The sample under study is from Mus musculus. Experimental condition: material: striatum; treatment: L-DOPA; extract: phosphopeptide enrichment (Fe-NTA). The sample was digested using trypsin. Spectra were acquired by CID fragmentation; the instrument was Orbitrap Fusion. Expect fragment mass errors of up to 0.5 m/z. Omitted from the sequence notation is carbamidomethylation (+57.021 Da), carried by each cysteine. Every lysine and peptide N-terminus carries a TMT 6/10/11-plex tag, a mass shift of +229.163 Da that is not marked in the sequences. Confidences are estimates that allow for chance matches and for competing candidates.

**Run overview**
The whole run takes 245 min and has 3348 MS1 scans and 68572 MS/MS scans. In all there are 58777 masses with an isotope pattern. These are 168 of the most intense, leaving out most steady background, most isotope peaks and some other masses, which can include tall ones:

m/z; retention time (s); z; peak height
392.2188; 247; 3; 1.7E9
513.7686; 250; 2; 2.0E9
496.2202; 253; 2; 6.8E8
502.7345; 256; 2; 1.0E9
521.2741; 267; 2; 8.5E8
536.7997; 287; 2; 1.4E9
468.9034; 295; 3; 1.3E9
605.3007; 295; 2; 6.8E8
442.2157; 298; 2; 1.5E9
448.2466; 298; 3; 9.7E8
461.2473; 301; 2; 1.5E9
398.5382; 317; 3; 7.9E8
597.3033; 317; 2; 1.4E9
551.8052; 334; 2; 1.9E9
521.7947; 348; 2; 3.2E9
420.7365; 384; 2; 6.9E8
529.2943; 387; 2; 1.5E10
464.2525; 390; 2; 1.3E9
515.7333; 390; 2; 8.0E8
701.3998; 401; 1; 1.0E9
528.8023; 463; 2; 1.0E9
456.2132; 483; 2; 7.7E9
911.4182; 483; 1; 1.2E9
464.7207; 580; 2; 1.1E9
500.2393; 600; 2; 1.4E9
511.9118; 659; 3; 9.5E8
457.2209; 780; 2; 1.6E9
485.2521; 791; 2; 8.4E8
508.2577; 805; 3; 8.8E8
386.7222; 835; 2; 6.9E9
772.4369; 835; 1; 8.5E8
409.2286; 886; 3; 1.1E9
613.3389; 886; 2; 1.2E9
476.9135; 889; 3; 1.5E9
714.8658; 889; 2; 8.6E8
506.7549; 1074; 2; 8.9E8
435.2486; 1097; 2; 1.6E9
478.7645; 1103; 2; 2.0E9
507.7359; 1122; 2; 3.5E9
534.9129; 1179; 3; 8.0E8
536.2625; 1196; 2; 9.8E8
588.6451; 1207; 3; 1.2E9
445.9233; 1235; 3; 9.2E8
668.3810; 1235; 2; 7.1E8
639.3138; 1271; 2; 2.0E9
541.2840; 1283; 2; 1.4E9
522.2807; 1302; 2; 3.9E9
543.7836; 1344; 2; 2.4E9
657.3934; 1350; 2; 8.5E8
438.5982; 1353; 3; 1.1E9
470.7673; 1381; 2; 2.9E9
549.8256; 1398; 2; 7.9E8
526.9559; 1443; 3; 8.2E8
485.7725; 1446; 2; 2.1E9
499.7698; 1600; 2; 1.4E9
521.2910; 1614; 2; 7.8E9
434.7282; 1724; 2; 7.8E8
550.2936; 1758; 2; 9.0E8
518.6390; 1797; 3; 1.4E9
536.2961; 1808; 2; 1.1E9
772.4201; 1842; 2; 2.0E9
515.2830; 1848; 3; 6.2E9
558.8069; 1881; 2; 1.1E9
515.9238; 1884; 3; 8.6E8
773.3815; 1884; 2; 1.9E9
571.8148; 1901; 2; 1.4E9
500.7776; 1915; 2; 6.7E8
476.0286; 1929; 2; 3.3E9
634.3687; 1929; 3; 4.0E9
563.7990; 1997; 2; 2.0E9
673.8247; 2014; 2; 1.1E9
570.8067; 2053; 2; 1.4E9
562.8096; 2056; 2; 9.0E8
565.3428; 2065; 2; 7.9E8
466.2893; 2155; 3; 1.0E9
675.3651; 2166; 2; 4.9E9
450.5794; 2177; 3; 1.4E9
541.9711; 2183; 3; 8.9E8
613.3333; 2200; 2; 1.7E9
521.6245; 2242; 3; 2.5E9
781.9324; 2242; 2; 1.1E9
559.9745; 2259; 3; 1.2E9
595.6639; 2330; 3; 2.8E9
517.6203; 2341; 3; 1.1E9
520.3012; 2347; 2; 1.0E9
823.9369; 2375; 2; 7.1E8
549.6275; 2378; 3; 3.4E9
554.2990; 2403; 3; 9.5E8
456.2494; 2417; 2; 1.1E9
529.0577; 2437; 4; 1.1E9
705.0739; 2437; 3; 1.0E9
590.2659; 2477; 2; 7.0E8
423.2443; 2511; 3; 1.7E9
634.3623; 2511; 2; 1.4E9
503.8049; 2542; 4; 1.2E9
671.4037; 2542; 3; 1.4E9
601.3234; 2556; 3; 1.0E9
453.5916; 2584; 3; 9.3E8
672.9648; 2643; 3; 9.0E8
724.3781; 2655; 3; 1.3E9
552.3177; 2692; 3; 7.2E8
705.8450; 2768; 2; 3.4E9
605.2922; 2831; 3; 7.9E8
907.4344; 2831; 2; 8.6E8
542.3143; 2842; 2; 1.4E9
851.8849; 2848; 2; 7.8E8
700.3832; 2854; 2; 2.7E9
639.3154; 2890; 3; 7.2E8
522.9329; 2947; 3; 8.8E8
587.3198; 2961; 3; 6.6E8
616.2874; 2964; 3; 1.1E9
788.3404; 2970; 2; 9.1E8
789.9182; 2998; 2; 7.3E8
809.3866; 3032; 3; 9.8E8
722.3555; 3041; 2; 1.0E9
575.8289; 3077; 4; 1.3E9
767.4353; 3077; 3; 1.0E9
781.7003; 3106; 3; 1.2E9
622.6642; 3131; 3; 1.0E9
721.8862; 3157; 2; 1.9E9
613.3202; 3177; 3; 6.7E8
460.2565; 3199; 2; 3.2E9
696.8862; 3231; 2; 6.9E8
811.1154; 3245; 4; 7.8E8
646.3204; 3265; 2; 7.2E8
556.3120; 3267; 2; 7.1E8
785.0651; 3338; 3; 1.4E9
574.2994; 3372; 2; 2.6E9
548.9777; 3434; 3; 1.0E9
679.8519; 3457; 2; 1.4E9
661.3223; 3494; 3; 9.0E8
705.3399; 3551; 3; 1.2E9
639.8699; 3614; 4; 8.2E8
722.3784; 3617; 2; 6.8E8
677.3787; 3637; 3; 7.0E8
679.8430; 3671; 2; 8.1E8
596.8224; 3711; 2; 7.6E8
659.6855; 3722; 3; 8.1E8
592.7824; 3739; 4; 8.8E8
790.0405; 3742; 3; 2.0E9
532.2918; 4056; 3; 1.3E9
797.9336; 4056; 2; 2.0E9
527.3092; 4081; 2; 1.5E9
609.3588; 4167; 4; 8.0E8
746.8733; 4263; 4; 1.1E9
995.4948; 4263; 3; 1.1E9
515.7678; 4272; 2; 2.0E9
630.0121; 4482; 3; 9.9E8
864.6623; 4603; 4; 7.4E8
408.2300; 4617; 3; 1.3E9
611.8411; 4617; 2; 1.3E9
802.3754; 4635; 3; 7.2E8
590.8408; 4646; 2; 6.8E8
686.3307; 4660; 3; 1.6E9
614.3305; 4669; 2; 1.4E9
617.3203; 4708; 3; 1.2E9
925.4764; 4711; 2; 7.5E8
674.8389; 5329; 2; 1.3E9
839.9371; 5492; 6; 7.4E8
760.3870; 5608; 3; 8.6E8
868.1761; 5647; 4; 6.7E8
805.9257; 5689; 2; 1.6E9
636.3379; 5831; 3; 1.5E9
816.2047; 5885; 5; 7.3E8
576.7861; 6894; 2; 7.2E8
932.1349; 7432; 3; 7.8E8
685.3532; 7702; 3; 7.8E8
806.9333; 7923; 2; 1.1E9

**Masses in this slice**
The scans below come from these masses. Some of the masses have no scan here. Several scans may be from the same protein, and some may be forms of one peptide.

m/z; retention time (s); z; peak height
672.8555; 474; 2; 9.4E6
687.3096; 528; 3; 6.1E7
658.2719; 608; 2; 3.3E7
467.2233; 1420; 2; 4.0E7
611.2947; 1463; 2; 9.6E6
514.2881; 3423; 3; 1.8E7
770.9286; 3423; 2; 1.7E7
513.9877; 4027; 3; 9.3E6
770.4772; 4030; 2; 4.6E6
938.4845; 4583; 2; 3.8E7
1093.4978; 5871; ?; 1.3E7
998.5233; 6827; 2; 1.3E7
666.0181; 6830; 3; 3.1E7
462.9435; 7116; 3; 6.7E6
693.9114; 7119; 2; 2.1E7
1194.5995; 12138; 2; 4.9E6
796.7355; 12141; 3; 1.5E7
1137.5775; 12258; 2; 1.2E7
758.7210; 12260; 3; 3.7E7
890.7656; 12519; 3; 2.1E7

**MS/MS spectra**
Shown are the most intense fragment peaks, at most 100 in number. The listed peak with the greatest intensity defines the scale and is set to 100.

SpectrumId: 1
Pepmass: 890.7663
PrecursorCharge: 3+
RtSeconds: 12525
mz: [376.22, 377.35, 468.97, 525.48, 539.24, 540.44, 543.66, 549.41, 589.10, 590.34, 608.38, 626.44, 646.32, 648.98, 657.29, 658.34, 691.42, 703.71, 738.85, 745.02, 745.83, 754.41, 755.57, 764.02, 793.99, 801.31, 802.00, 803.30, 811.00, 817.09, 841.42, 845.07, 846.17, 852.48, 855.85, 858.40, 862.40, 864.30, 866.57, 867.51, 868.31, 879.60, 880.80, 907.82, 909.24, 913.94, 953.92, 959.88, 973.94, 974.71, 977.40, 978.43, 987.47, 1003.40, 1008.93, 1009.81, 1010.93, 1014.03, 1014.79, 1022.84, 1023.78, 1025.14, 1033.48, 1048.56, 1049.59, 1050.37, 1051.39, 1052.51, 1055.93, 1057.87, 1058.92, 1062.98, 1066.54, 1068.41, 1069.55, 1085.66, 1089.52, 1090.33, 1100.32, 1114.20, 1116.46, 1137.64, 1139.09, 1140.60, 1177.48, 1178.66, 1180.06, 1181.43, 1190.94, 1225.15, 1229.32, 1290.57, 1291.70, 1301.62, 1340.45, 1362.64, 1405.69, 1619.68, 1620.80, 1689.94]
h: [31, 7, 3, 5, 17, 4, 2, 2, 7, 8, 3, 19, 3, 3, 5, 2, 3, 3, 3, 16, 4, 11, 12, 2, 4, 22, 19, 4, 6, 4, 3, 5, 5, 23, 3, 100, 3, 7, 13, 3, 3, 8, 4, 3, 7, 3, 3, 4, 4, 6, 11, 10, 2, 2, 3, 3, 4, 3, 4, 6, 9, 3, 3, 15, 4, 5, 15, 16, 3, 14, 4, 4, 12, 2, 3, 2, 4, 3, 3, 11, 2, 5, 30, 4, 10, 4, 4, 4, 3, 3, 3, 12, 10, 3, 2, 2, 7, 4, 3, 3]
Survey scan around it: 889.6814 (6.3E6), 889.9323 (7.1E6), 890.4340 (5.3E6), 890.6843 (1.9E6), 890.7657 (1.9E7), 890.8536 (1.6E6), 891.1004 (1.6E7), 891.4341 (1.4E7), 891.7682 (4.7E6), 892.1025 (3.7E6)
Ranked matches:
1) TAFDEAIAELDTLS[Phospho]EESYK (prob. 0.65)
2) TAFDEAIAELDT[Phospho]LSEESYK (prob. 0.30)
From: 14-3-3 protein zeta/delta (Ywhaz, P63101)
Identified fragments (first sequence): 376.22 (y1 +K), 539.24 (y2 +Y), 626.44 (y3 +S), 755.57 (y4 +E), 1051.39 (y6 +S[Phospho]E), 549.41 (b3 +TAF), 864.30 (b6 +DEA), 977.40 (b7 +I), 1048.56 (b8 +A), 1177.48 (b9 +E), 1290.57 (b10 +L), 1405.69 (b11 +D), 1619.68 (b13 +TL), 608.38 (y3-H2O), 1033.48 (y6-H2O), 1052.51 (y16-H2O 2+), 745.02 (b12-H2O 2+), 801.31 (b13-H2O 2+), 845.07 (b14-H3PO4 2+), 973.94 (b16-H3PO4 2+), 1139.09 (b18-H2O 2+), 1057.87 (b17-H2O 2+ or b17-NH3 2+), 1066.54 (y7-H3PO4 or b17 2+), 858.40 (prec-H3PO4 3+), 377.35 (y1 iso1), 540.44 (y2 iso1), 1049.59 (b8 iso1), 1178.66 (b9 iso1), 1291.70 (b10 iso1), 1620.80 (b13 iso1)

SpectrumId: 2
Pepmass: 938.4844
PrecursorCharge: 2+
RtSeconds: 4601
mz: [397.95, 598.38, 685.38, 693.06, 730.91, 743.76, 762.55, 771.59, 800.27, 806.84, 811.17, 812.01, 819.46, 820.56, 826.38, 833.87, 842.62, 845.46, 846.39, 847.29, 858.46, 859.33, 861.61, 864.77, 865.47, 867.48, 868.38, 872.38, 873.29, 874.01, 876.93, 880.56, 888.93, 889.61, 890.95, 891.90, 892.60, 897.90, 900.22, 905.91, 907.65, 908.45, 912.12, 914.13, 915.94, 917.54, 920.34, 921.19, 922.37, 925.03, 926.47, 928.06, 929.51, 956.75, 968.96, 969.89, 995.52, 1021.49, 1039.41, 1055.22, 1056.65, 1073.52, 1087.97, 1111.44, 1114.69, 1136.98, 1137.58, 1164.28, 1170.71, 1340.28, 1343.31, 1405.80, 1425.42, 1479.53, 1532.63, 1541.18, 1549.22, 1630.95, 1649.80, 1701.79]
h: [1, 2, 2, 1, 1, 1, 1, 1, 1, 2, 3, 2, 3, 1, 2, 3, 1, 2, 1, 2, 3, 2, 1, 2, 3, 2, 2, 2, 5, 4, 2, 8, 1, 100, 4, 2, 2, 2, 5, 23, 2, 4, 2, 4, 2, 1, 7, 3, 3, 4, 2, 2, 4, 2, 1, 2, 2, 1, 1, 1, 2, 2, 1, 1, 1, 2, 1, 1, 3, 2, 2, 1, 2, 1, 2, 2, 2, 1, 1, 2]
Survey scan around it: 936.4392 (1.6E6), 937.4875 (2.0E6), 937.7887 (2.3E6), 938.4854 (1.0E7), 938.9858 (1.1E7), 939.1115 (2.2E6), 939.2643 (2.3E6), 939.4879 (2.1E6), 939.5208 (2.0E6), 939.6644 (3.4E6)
Ranked matches:
1) SKS[Phospho]DTPYLAEAR (prob. 0.65)
2) S[Phospho]KSDTPYLAEAR (prob. 0.25)
From: Phosphatase and actin regulator 1 (Phactr1, Q2M3X8)
Identified fragments (first sequence): 819.46 (y7), 920.34 (y8 +T), 956.75 (b4), 858.46 (b4-H3PO4), 1056.65 (b6-H3PO4), 889.61 (prec-H3PO4 2+), 929.51 (prec-H2O 2+), 820.56 (y7 iso1), 859.33 (b4-H3PO4 iso1), 921.19 (y8 iso1)

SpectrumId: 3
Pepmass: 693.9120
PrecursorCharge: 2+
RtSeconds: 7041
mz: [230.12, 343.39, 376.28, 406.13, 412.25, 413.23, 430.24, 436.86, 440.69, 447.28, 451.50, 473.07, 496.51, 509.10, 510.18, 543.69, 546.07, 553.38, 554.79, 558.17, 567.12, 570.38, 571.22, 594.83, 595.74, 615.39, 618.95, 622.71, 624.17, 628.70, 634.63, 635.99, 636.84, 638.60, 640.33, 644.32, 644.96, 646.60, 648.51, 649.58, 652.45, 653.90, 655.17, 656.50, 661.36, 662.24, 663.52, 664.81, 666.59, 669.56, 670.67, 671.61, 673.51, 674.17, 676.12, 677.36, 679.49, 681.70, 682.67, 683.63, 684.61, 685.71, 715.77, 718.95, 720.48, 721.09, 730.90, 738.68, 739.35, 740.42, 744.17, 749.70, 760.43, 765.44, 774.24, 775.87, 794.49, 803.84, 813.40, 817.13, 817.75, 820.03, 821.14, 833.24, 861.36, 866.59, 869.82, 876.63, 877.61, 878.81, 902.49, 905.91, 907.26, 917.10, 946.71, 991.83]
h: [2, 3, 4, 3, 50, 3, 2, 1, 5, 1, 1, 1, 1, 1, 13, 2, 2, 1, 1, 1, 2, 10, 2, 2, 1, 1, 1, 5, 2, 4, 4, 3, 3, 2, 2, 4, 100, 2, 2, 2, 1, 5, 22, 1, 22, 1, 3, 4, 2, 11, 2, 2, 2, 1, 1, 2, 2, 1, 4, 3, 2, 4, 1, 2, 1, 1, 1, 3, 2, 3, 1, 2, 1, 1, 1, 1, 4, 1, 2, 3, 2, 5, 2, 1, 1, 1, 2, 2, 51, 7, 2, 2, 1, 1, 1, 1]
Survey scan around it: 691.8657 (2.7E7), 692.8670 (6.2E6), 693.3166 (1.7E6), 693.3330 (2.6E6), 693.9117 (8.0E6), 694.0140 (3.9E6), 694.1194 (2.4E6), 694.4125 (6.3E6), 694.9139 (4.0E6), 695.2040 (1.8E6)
Ranked matches:
1) LS[Phospho]PPLPPK (prob. 0.98)
From: Phosphatase and actin regulator 1 (Phactr1, Q2M3X8)
Identified fragments: 376.28 (y1 +K), 570.38 (y3 +PP), 877.61 (y6 +PPL), 343.39 (b1 +L), 510.18 (b2 +S[Phospho]), 412.25 (b2-H3PO4), 644.96 (prec-H3PO4 2+), 413.23 (b2-H3PO4 iso1), 571.22 (y3 iso1), 878.81 (y6 iso1)

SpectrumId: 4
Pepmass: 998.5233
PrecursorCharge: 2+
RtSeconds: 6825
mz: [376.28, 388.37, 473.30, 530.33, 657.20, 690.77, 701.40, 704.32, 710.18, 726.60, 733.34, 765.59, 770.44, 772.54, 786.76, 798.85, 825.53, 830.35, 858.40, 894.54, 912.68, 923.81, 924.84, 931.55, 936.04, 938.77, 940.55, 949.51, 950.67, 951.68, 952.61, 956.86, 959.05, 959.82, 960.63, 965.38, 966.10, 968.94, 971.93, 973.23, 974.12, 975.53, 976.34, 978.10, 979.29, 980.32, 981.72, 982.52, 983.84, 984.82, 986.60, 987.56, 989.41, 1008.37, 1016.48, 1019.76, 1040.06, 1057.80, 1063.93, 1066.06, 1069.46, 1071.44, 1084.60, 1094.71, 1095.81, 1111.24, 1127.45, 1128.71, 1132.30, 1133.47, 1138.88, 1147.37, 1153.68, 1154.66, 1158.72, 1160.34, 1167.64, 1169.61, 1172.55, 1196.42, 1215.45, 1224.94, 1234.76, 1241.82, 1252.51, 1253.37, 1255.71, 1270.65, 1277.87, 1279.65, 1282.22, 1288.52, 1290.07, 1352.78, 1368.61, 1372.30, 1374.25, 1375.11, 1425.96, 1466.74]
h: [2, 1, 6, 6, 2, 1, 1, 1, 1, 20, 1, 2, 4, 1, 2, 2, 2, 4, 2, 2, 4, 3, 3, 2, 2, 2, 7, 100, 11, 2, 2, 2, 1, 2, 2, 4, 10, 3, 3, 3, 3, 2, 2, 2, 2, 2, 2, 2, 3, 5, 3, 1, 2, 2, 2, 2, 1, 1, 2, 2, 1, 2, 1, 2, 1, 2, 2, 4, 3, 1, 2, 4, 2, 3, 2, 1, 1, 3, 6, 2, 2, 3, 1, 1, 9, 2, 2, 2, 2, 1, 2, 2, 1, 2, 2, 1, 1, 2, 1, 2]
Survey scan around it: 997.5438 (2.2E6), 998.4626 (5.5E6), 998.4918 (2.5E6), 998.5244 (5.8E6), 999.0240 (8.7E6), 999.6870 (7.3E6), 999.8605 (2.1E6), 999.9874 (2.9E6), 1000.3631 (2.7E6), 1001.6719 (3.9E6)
Ranked matches:
1) SAAES[Phospho]ISESVPVGPK (prob. 0.85)
2) S[Phospho]AAESISESVPVGPK (prob. 0.15)
From: Ubiquitin carboxyl-terminal hydrolase 5 (Usp5, P56399)
Identified fragments (first sequence): 376.28 (y1 +K), 473.30 (y2 +P), 530.33 (y3 +G), 726.60 (y5 +PV), 912.68 (y7 +SV), 1128.71 (y9 +SE), 1466.74 (b12), 657.20 (b5-H3PO4), 770.44 (b6-H3PO4), 986.60 (b8-H3PO4), 1172.55 (b10-H3PO4), 1252.51 (b10-H2O), 949.51 (prec-H3PO4 2+), 987.56 (b8-H3PO4 iso1), 1253.37 (b10-H2O iso1)

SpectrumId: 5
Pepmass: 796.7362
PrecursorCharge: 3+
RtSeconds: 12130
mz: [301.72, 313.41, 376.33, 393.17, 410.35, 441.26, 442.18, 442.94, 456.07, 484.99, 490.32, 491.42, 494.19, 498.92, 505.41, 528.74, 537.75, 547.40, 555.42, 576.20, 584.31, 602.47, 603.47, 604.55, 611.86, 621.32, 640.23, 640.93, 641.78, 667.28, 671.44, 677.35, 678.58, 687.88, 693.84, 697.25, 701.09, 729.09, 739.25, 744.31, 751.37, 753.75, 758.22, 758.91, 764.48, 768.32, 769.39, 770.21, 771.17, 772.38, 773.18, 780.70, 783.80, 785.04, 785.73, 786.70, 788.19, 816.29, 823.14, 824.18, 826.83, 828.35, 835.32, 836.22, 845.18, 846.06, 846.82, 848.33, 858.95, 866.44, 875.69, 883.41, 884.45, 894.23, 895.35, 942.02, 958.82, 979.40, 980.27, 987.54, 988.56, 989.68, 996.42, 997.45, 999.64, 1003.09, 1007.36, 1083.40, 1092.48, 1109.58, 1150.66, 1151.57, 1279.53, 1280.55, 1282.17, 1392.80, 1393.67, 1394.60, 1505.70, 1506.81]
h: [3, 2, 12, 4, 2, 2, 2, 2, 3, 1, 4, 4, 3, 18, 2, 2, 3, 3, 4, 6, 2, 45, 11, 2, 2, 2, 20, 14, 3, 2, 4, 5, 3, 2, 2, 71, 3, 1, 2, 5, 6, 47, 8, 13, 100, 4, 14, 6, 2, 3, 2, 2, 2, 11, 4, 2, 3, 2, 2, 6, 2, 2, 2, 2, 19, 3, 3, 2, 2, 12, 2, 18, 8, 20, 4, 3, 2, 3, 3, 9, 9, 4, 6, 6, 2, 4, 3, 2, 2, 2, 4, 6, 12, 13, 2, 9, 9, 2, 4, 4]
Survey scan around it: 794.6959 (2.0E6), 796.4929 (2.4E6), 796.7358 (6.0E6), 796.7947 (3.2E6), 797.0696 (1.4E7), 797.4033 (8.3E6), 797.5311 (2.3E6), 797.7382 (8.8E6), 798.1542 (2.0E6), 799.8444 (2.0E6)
Ranked matches:
1) NFSVFYYEILNS[Phospho]PEK (prob. 0.99)
From: 14-3-3 protein zeta/delta (Ywhaz, P63101) (or a close relative)
Identified fragments: 376.33 (y1 +K), 505.41 (y2 +E), 602.47 (y3 +P), 301.72 (y3 2+), 769.39 (y4 +S[Phospho]), 883.41 (y5 +N), 996.42 (y6 +L), 498.92 (y6 2+), 1109.58 (y7 +I), 555.42 (y7 2+), 491.42 (b2 +NF), 677.35 (b4 +SV), 987.54 (b6 +FY), 1150.66 (b7 +Y), 1279.53 (b8 +E), 640.23 (b8 2+), 1392.80 (b9 +I), 697.25 (b9 2+), 1505.70 (b10 +L), 753.75 (b10 2+), 894.23 (b12 2+ +NS[Phospho]), 671.44 (y4-H3PO4), 751.37 (y4-H2O), 866.44 (y5-NH3), 845.18 (b12-H3PO4 2+), 764.48 (prec-H3PO4 3+), 603.47 (y3 iso1), 770.21 (y4 iso1), 884.45 (y5 iso1), 1393.67 (b9 iso1), 1506.81 (b10 iso1)

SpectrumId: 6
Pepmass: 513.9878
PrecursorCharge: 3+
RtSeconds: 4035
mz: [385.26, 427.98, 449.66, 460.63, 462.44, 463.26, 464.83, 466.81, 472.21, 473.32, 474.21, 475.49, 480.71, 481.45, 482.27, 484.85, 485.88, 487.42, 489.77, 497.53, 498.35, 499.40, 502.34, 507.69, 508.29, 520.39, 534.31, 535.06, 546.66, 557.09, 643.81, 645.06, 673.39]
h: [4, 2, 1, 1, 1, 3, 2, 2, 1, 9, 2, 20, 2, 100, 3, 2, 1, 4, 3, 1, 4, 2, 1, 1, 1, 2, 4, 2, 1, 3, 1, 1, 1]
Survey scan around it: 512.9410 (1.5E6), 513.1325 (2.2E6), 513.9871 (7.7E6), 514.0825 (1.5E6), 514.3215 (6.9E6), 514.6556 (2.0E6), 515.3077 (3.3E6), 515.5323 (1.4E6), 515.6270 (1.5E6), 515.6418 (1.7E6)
Ranked matches:
1) KLS[Phospho]TVPK (prob. 0.90)
From: Phosphatidylinositol 3,4,5-trisphosphate-dependent Rac exchanger 1 protein (Prex1, Q69ZK0)
Identified fragments: 473.32 (y2 +PK), 385.26 (b3-H3PO4 2+), 481.45 (prec-H3PO4 3+), 474.21 (y2 iso1)

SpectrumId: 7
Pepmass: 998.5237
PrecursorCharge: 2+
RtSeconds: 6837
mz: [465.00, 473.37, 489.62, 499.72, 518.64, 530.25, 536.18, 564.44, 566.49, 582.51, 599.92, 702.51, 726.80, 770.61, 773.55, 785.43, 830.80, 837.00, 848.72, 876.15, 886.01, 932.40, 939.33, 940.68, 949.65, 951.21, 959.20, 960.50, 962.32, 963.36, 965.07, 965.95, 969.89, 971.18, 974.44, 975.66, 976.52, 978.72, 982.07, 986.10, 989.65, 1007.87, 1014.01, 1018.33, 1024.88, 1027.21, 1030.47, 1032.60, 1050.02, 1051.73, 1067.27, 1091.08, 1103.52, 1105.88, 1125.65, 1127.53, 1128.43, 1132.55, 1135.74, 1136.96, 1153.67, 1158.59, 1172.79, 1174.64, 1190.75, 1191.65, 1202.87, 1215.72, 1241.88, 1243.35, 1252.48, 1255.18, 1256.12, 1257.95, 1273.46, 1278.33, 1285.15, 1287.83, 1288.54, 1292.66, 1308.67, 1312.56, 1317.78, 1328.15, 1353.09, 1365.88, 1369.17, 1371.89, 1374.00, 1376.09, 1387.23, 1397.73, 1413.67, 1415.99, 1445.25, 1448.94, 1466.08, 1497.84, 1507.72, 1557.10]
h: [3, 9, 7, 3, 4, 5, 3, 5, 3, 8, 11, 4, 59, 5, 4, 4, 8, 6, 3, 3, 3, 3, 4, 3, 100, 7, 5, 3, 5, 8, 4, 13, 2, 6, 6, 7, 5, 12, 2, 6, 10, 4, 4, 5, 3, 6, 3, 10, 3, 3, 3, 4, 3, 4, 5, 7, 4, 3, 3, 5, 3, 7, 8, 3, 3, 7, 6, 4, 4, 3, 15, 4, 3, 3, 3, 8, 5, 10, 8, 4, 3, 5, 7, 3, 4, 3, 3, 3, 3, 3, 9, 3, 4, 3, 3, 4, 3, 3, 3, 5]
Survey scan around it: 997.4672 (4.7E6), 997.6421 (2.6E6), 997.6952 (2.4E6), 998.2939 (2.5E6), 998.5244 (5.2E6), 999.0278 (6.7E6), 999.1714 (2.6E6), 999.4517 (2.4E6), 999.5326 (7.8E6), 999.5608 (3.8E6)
The same precursor as scan 4 and at about the same time. Recurring here: that scan's y2, y3 and y5.
Ranked matches:
1) SAAES[Phospho]ISESVPVGPK (prob. 0.55)
2) S[Phospho]AAESISESVPVGPK (prob. 0.20)
3) SAAESISES[Phospho]VPVGPK (prob. 0.10)
4) SAAESIS[Phospho]ESVPVGPK (prob. 0.10)
From: Ubiquitin carboxyl-terminal hydrolase 5 (Usp5, P56399)
Identified fragments (first sequence): 473.37 (y2 +PK), 530.25 (y3 +G), 726.80 (y5 +PV), 1241.88 (y10), 770.61 (b6-H3PO4), 1252.48 (b10-H2O), 949.65 (prec-H3PO4 2+), 989.65 (prec-H2O 2+)

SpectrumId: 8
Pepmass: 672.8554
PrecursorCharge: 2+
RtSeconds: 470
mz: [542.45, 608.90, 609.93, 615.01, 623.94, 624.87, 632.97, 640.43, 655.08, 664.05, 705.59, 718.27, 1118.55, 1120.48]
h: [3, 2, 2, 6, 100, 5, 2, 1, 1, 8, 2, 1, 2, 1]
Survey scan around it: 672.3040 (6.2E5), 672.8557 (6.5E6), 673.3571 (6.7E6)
Ranked matches:
1) RSS[Phospho]GSANK (prob. 0.30)
2) RS[Phospho]SGSANK (prob. 0.30)
From: Ral GTPase activating protein, alpha subunit 1 (Ralgapa1, A0A2I3BRX9), if the peptide is right
Identified fragments (first sequence): 542.45 (b3-H3PO4), 623.94 (prec-H3PO4 2+), 664.05 (prec-H2O 2+)

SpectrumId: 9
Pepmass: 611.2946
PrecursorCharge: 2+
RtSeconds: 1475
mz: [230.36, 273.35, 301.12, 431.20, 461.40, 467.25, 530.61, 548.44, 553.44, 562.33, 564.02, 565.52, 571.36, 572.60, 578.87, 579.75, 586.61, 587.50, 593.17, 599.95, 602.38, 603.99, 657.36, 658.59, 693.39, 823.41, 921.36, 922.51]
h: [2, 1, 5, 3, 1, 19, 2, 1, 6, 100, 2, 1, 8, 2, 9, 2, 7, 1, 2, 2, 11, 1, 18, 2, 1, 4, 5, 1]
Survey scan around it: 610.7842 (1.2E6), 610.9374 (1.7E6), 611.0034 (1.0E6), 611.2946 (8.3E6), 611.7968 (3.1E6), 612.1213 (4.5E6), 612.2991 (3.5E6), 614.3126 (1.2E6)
Ranked matches:
1) APS[Phospho]PEQQR (prob. 0.98)
From: Adenomatous polyposis coli protein 2 (Apc2, Q9Z1K7)
Identified fragments: 431.20 (y3 +QQR), 657.36 (y5 +PE), 921.36 (y7 +PS[Phospho]), 301.12 (b1 +A), 823.41 (y7-H3PO4), 467.25 (b3-H3PO4), 693.39 (b5-H3PO4), 562.33 (prec-H3PO4 2+), 602.38 (prec-H2O 2+), 922.51 (y7 iso1)

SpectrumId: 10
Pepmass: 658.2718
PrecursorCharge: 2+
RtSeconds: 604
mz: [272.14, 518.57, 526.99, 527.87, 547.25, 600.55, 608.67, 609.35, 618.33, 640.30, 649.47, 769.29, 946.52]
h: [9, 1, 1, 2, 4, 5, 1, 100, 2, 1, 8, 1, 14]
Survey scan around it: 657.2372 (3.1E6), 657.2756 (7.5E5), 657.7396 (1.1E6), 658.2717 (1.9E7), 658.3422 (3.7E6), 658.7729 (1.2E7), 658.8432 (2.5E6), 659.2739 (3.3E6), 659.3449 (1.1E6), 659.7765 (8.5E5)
Ranked matches:
1) DSDESNS[Phospho]PR (prob. 0.80)
2) DSDES[Phospho]NSPR (prob. 0.10)
From: High affinity cAMP-specific and IBMX-insensitive 3',5'-cyclic phosphodiesterase 8B (Pde8b, E9Q4S1)
Identified fragments (first sequence): 272.14 (y2 +PR), 547.25 (b3 +DSD), 946.52 (b7-H3PO4), 609.35 (prec-H3PO4 2+), 649.47 (prec-H2O 2+)

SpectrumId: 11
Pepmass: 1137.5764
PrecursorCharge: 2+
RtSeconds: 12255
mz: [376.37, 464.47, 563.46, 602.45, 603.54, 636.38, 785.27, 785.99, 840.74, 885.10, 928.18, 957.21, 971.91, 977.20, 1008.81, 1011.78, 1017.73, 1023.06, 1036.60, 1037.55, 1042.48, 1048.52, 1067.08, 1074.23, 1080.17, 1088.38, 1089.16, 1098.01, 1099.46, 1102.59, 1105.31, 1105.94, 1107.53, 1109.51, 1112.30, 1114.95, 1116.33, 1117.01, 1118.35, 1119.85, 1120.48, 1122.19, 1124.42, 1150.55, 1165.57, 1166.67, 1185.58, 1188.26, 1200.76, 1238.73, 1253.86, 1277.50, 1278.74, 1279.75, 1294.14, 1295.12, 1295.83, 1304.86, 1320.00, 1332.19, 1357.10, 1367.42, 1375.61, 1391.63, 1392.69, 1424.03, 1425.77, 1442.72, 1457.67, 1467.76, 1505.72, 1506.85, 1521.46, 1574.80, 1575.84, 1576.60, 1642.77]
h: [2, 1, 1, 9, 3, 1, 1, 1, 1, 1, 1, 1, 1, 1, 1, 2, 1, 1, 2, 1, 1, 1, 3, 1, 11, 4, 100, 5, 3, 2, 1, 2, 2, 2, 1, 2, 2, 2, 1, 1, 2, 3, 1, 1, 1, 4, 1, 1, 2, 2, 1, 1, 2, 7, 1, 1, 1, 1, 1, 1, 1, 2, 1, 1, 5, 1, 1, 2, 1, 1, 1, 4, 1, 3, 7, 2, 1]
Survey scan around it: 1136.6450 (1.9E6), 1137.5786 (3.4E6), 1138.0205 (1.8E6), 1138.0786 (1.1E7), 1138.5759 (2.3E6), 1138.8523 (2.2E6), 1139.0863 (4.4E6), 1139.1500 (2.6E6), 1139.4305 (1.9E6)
Ranked matches:
1) FSVFYYEILNS[Phospho]PEK (prob. 0.90)
From: 14-3-3 protein zeta/delta (Ywhaz, P63101) (or a close relative)
Identified fragments: 602.45 (y3 +PEK), 1278.74 (b8), 1574.80 (b11-H3PO4), 603.54 (y3 iso1)

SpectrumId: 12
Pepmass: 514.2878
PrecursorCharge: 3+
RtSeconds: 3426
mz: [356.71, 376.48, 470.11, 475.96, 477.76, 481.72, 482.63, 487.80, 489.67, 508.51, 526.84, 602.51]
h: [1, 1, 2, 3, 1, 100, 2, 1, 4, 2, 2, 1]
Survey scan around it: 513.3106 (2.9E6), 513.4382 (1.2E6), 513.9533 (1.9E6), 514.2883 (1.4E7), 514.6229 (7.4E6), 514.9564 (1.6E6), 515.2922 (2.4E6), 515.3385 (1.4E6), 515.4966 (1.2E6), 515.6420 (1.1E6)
Ranked matches:
1) QS[Phospho]REELIK (prob. 0.85)
From: Phosphatase and actin regulator 1 (Phactr1, Q2M3X8)
Identified fragments: 489.67 (y2 +IK), 481.72 (prec-H3PO4 3+)

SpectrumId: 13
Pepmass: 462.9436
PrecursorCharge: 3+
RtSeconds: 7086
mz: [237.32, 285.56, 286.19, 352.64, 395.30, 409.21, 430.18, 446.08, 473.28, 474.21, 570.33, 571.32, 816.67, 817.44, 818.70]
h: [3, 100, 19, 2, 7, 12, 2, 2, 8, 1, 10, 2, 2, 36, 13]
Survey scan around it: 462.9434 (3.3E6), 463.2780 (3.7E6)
Ranked matches:
1) LS[Phospho]PPLPPK (prob. 0.90)
From: Phosphatase and actin regulator 1 (Phactr1, Q2M3X8)
Identified fragments: 473.28 (y2 +PK), 237.32 (y2 2+), 570.33 (y3 +P), 285.56 (y3 2+), 352.64 (b4 2+), 817.44 (b5 +L), 816.67 (b6-H3PO4), 409.21 (b5 2+ or b6-H3PO4 2+), 474.21 (y2 iso1), 571.32 (y3 iso1)

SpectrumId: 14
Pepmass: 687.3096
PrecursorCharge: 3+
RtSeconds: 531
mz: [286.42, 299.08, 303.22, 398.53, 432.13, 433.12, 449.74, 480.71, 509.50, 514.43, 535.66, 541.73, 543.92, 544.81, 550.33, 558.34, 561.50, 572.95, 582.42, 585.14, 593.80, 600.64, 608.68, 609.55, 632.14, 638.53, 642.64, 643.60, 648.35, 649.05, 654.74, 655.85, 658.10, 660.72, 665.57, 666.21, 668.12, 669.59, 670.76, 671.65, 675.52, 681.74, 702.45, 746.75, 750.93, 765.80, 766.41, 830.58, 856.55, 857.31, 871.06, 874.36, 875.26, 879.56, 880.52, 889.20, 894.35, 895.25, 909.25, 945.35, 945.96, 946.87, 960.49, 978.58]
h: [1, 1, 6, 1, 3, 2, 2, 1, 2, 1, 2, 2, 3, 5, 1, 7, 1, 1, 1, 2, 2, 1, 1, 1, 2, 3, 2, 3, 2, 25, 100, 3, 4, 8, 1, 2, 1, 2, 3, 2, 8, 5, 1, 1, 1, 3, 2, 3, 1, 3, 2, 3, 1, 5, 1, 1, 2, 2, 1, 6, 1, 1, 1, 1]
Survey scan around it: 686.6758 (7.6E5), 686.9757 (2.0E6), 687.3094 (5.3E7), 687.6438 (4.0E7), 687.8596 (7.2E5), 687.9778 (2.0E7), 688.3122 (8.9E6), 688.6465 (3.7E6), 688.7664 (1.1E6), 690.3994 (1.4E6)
Ranked matches:
1) S[Phospho]VSHGSNHAQNAEEQR (prob. 0.70)
2) SVS[Phospho]HGSNHAQNAEEQR (prob. 0.30)
From: Protein PRRC2C (Prrc2c, Q3TLH4)
Identified fragments (first sequence): 303.22 (y2 +QR), 432.13 (y3 +E), 632.14 (y5 +AE), 874.36 (y7 +QN), 945.35 (y8 +A), 670.76 (y12 2+), 558.34 (b8 2+), 593.80 (b9 2+ +A), 857.31 (y7-NH3), 544.81 (b9-H3PO4 2+), 765.80 (b13-H3PO4 2+), 830.58 (b14-H3PO4 2+), 649.05 (b10-H2O 2+ or b10-NH3 2+), 654.74 (prec-H3PO4 3+), 875.26 (y7 iso1)

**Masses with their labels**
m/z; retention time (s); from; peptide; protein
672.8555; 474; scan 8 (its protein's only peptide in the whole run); RSS[Phospho]GSANK (only a guess); Ralgapa1, if the peptide is right (rests on one peptide)
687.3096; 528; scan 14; S[Phospho]VSHGSNHAQNAEEQR (site uncertain); Prrc2c
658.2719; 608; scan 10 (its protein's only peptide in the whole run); DSDESNS[Phospho]PR (site uncertain); Pde8b (rests on one peptide)
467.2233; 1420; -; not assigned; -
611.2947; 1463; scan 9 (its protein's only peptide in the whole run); APS[Phospho]PEQQR; Apc2 (rests on one peptide)
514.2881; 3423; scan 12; QS[Phospho]REELIK; Phactr1
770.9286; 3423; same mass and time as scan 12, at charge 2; QS[Phospho]REELIK; Phactr1
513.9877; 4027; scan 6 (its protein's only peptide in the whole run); KLS[Phospho]TVPK; Prex1 (rests on one peptide)
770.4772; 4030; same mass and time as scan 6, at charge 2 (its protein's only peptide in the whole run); KLS[Phospho]TVPK; Prex1 (rests on one peptide)
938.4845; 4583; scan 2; SKS[Phospho]DTPYLAEAR (site uncertain); Phactr1
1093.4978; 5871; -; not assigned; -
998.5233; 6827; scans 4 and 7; SAAES[Phospho]ISESVPVGPK (site uncertain); Usp5
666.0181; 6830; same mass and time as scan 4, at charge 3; SAAES[Phospho]ISESVPVGPK (site uncertain); Usp5
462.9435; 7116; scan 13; LS[Phospho]PPLPPK; Phactr1
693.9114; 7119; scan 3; LS[Phospho]PPLPPK; Phactr1
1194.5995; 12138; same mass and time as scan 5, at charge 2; NFSVFYYEILNS[Phospho]PEK; Ywhaz (or a close relative)
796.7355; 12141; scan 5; NFSVFYYEILNS[Phospho]PEK; Ywhaz (or a close relative)
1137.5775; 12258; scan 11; FSVFYYEILNS[Phospho]PEK; Ywhaz (or a close relative)
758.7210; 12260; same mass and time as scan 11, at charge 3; FSVFYYEILNS[Phospho]PEK; Ywhaz (or a close relative)
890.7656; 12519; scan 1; TAFDEAIAELDTLS[Phospho]EESYK (site uncertain); Ywhaz

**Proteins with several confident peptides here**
- Scans 1, 5 and 11: 3 peptides of 14-3-3 protein zeta/delta (Ywhaz, P63101). These scans cover residues 173-187 and 194-212 of its 245 residues. 2 of the peptides could also come from a close relative.
- Scans 2, 3, 12 and 13: 3 peptides of Phosphatase and actin regulator 1 (Phactr1, Q2M3X8). These scans cover residues 65-76, 148-155 and 236-243 of its 580 residues.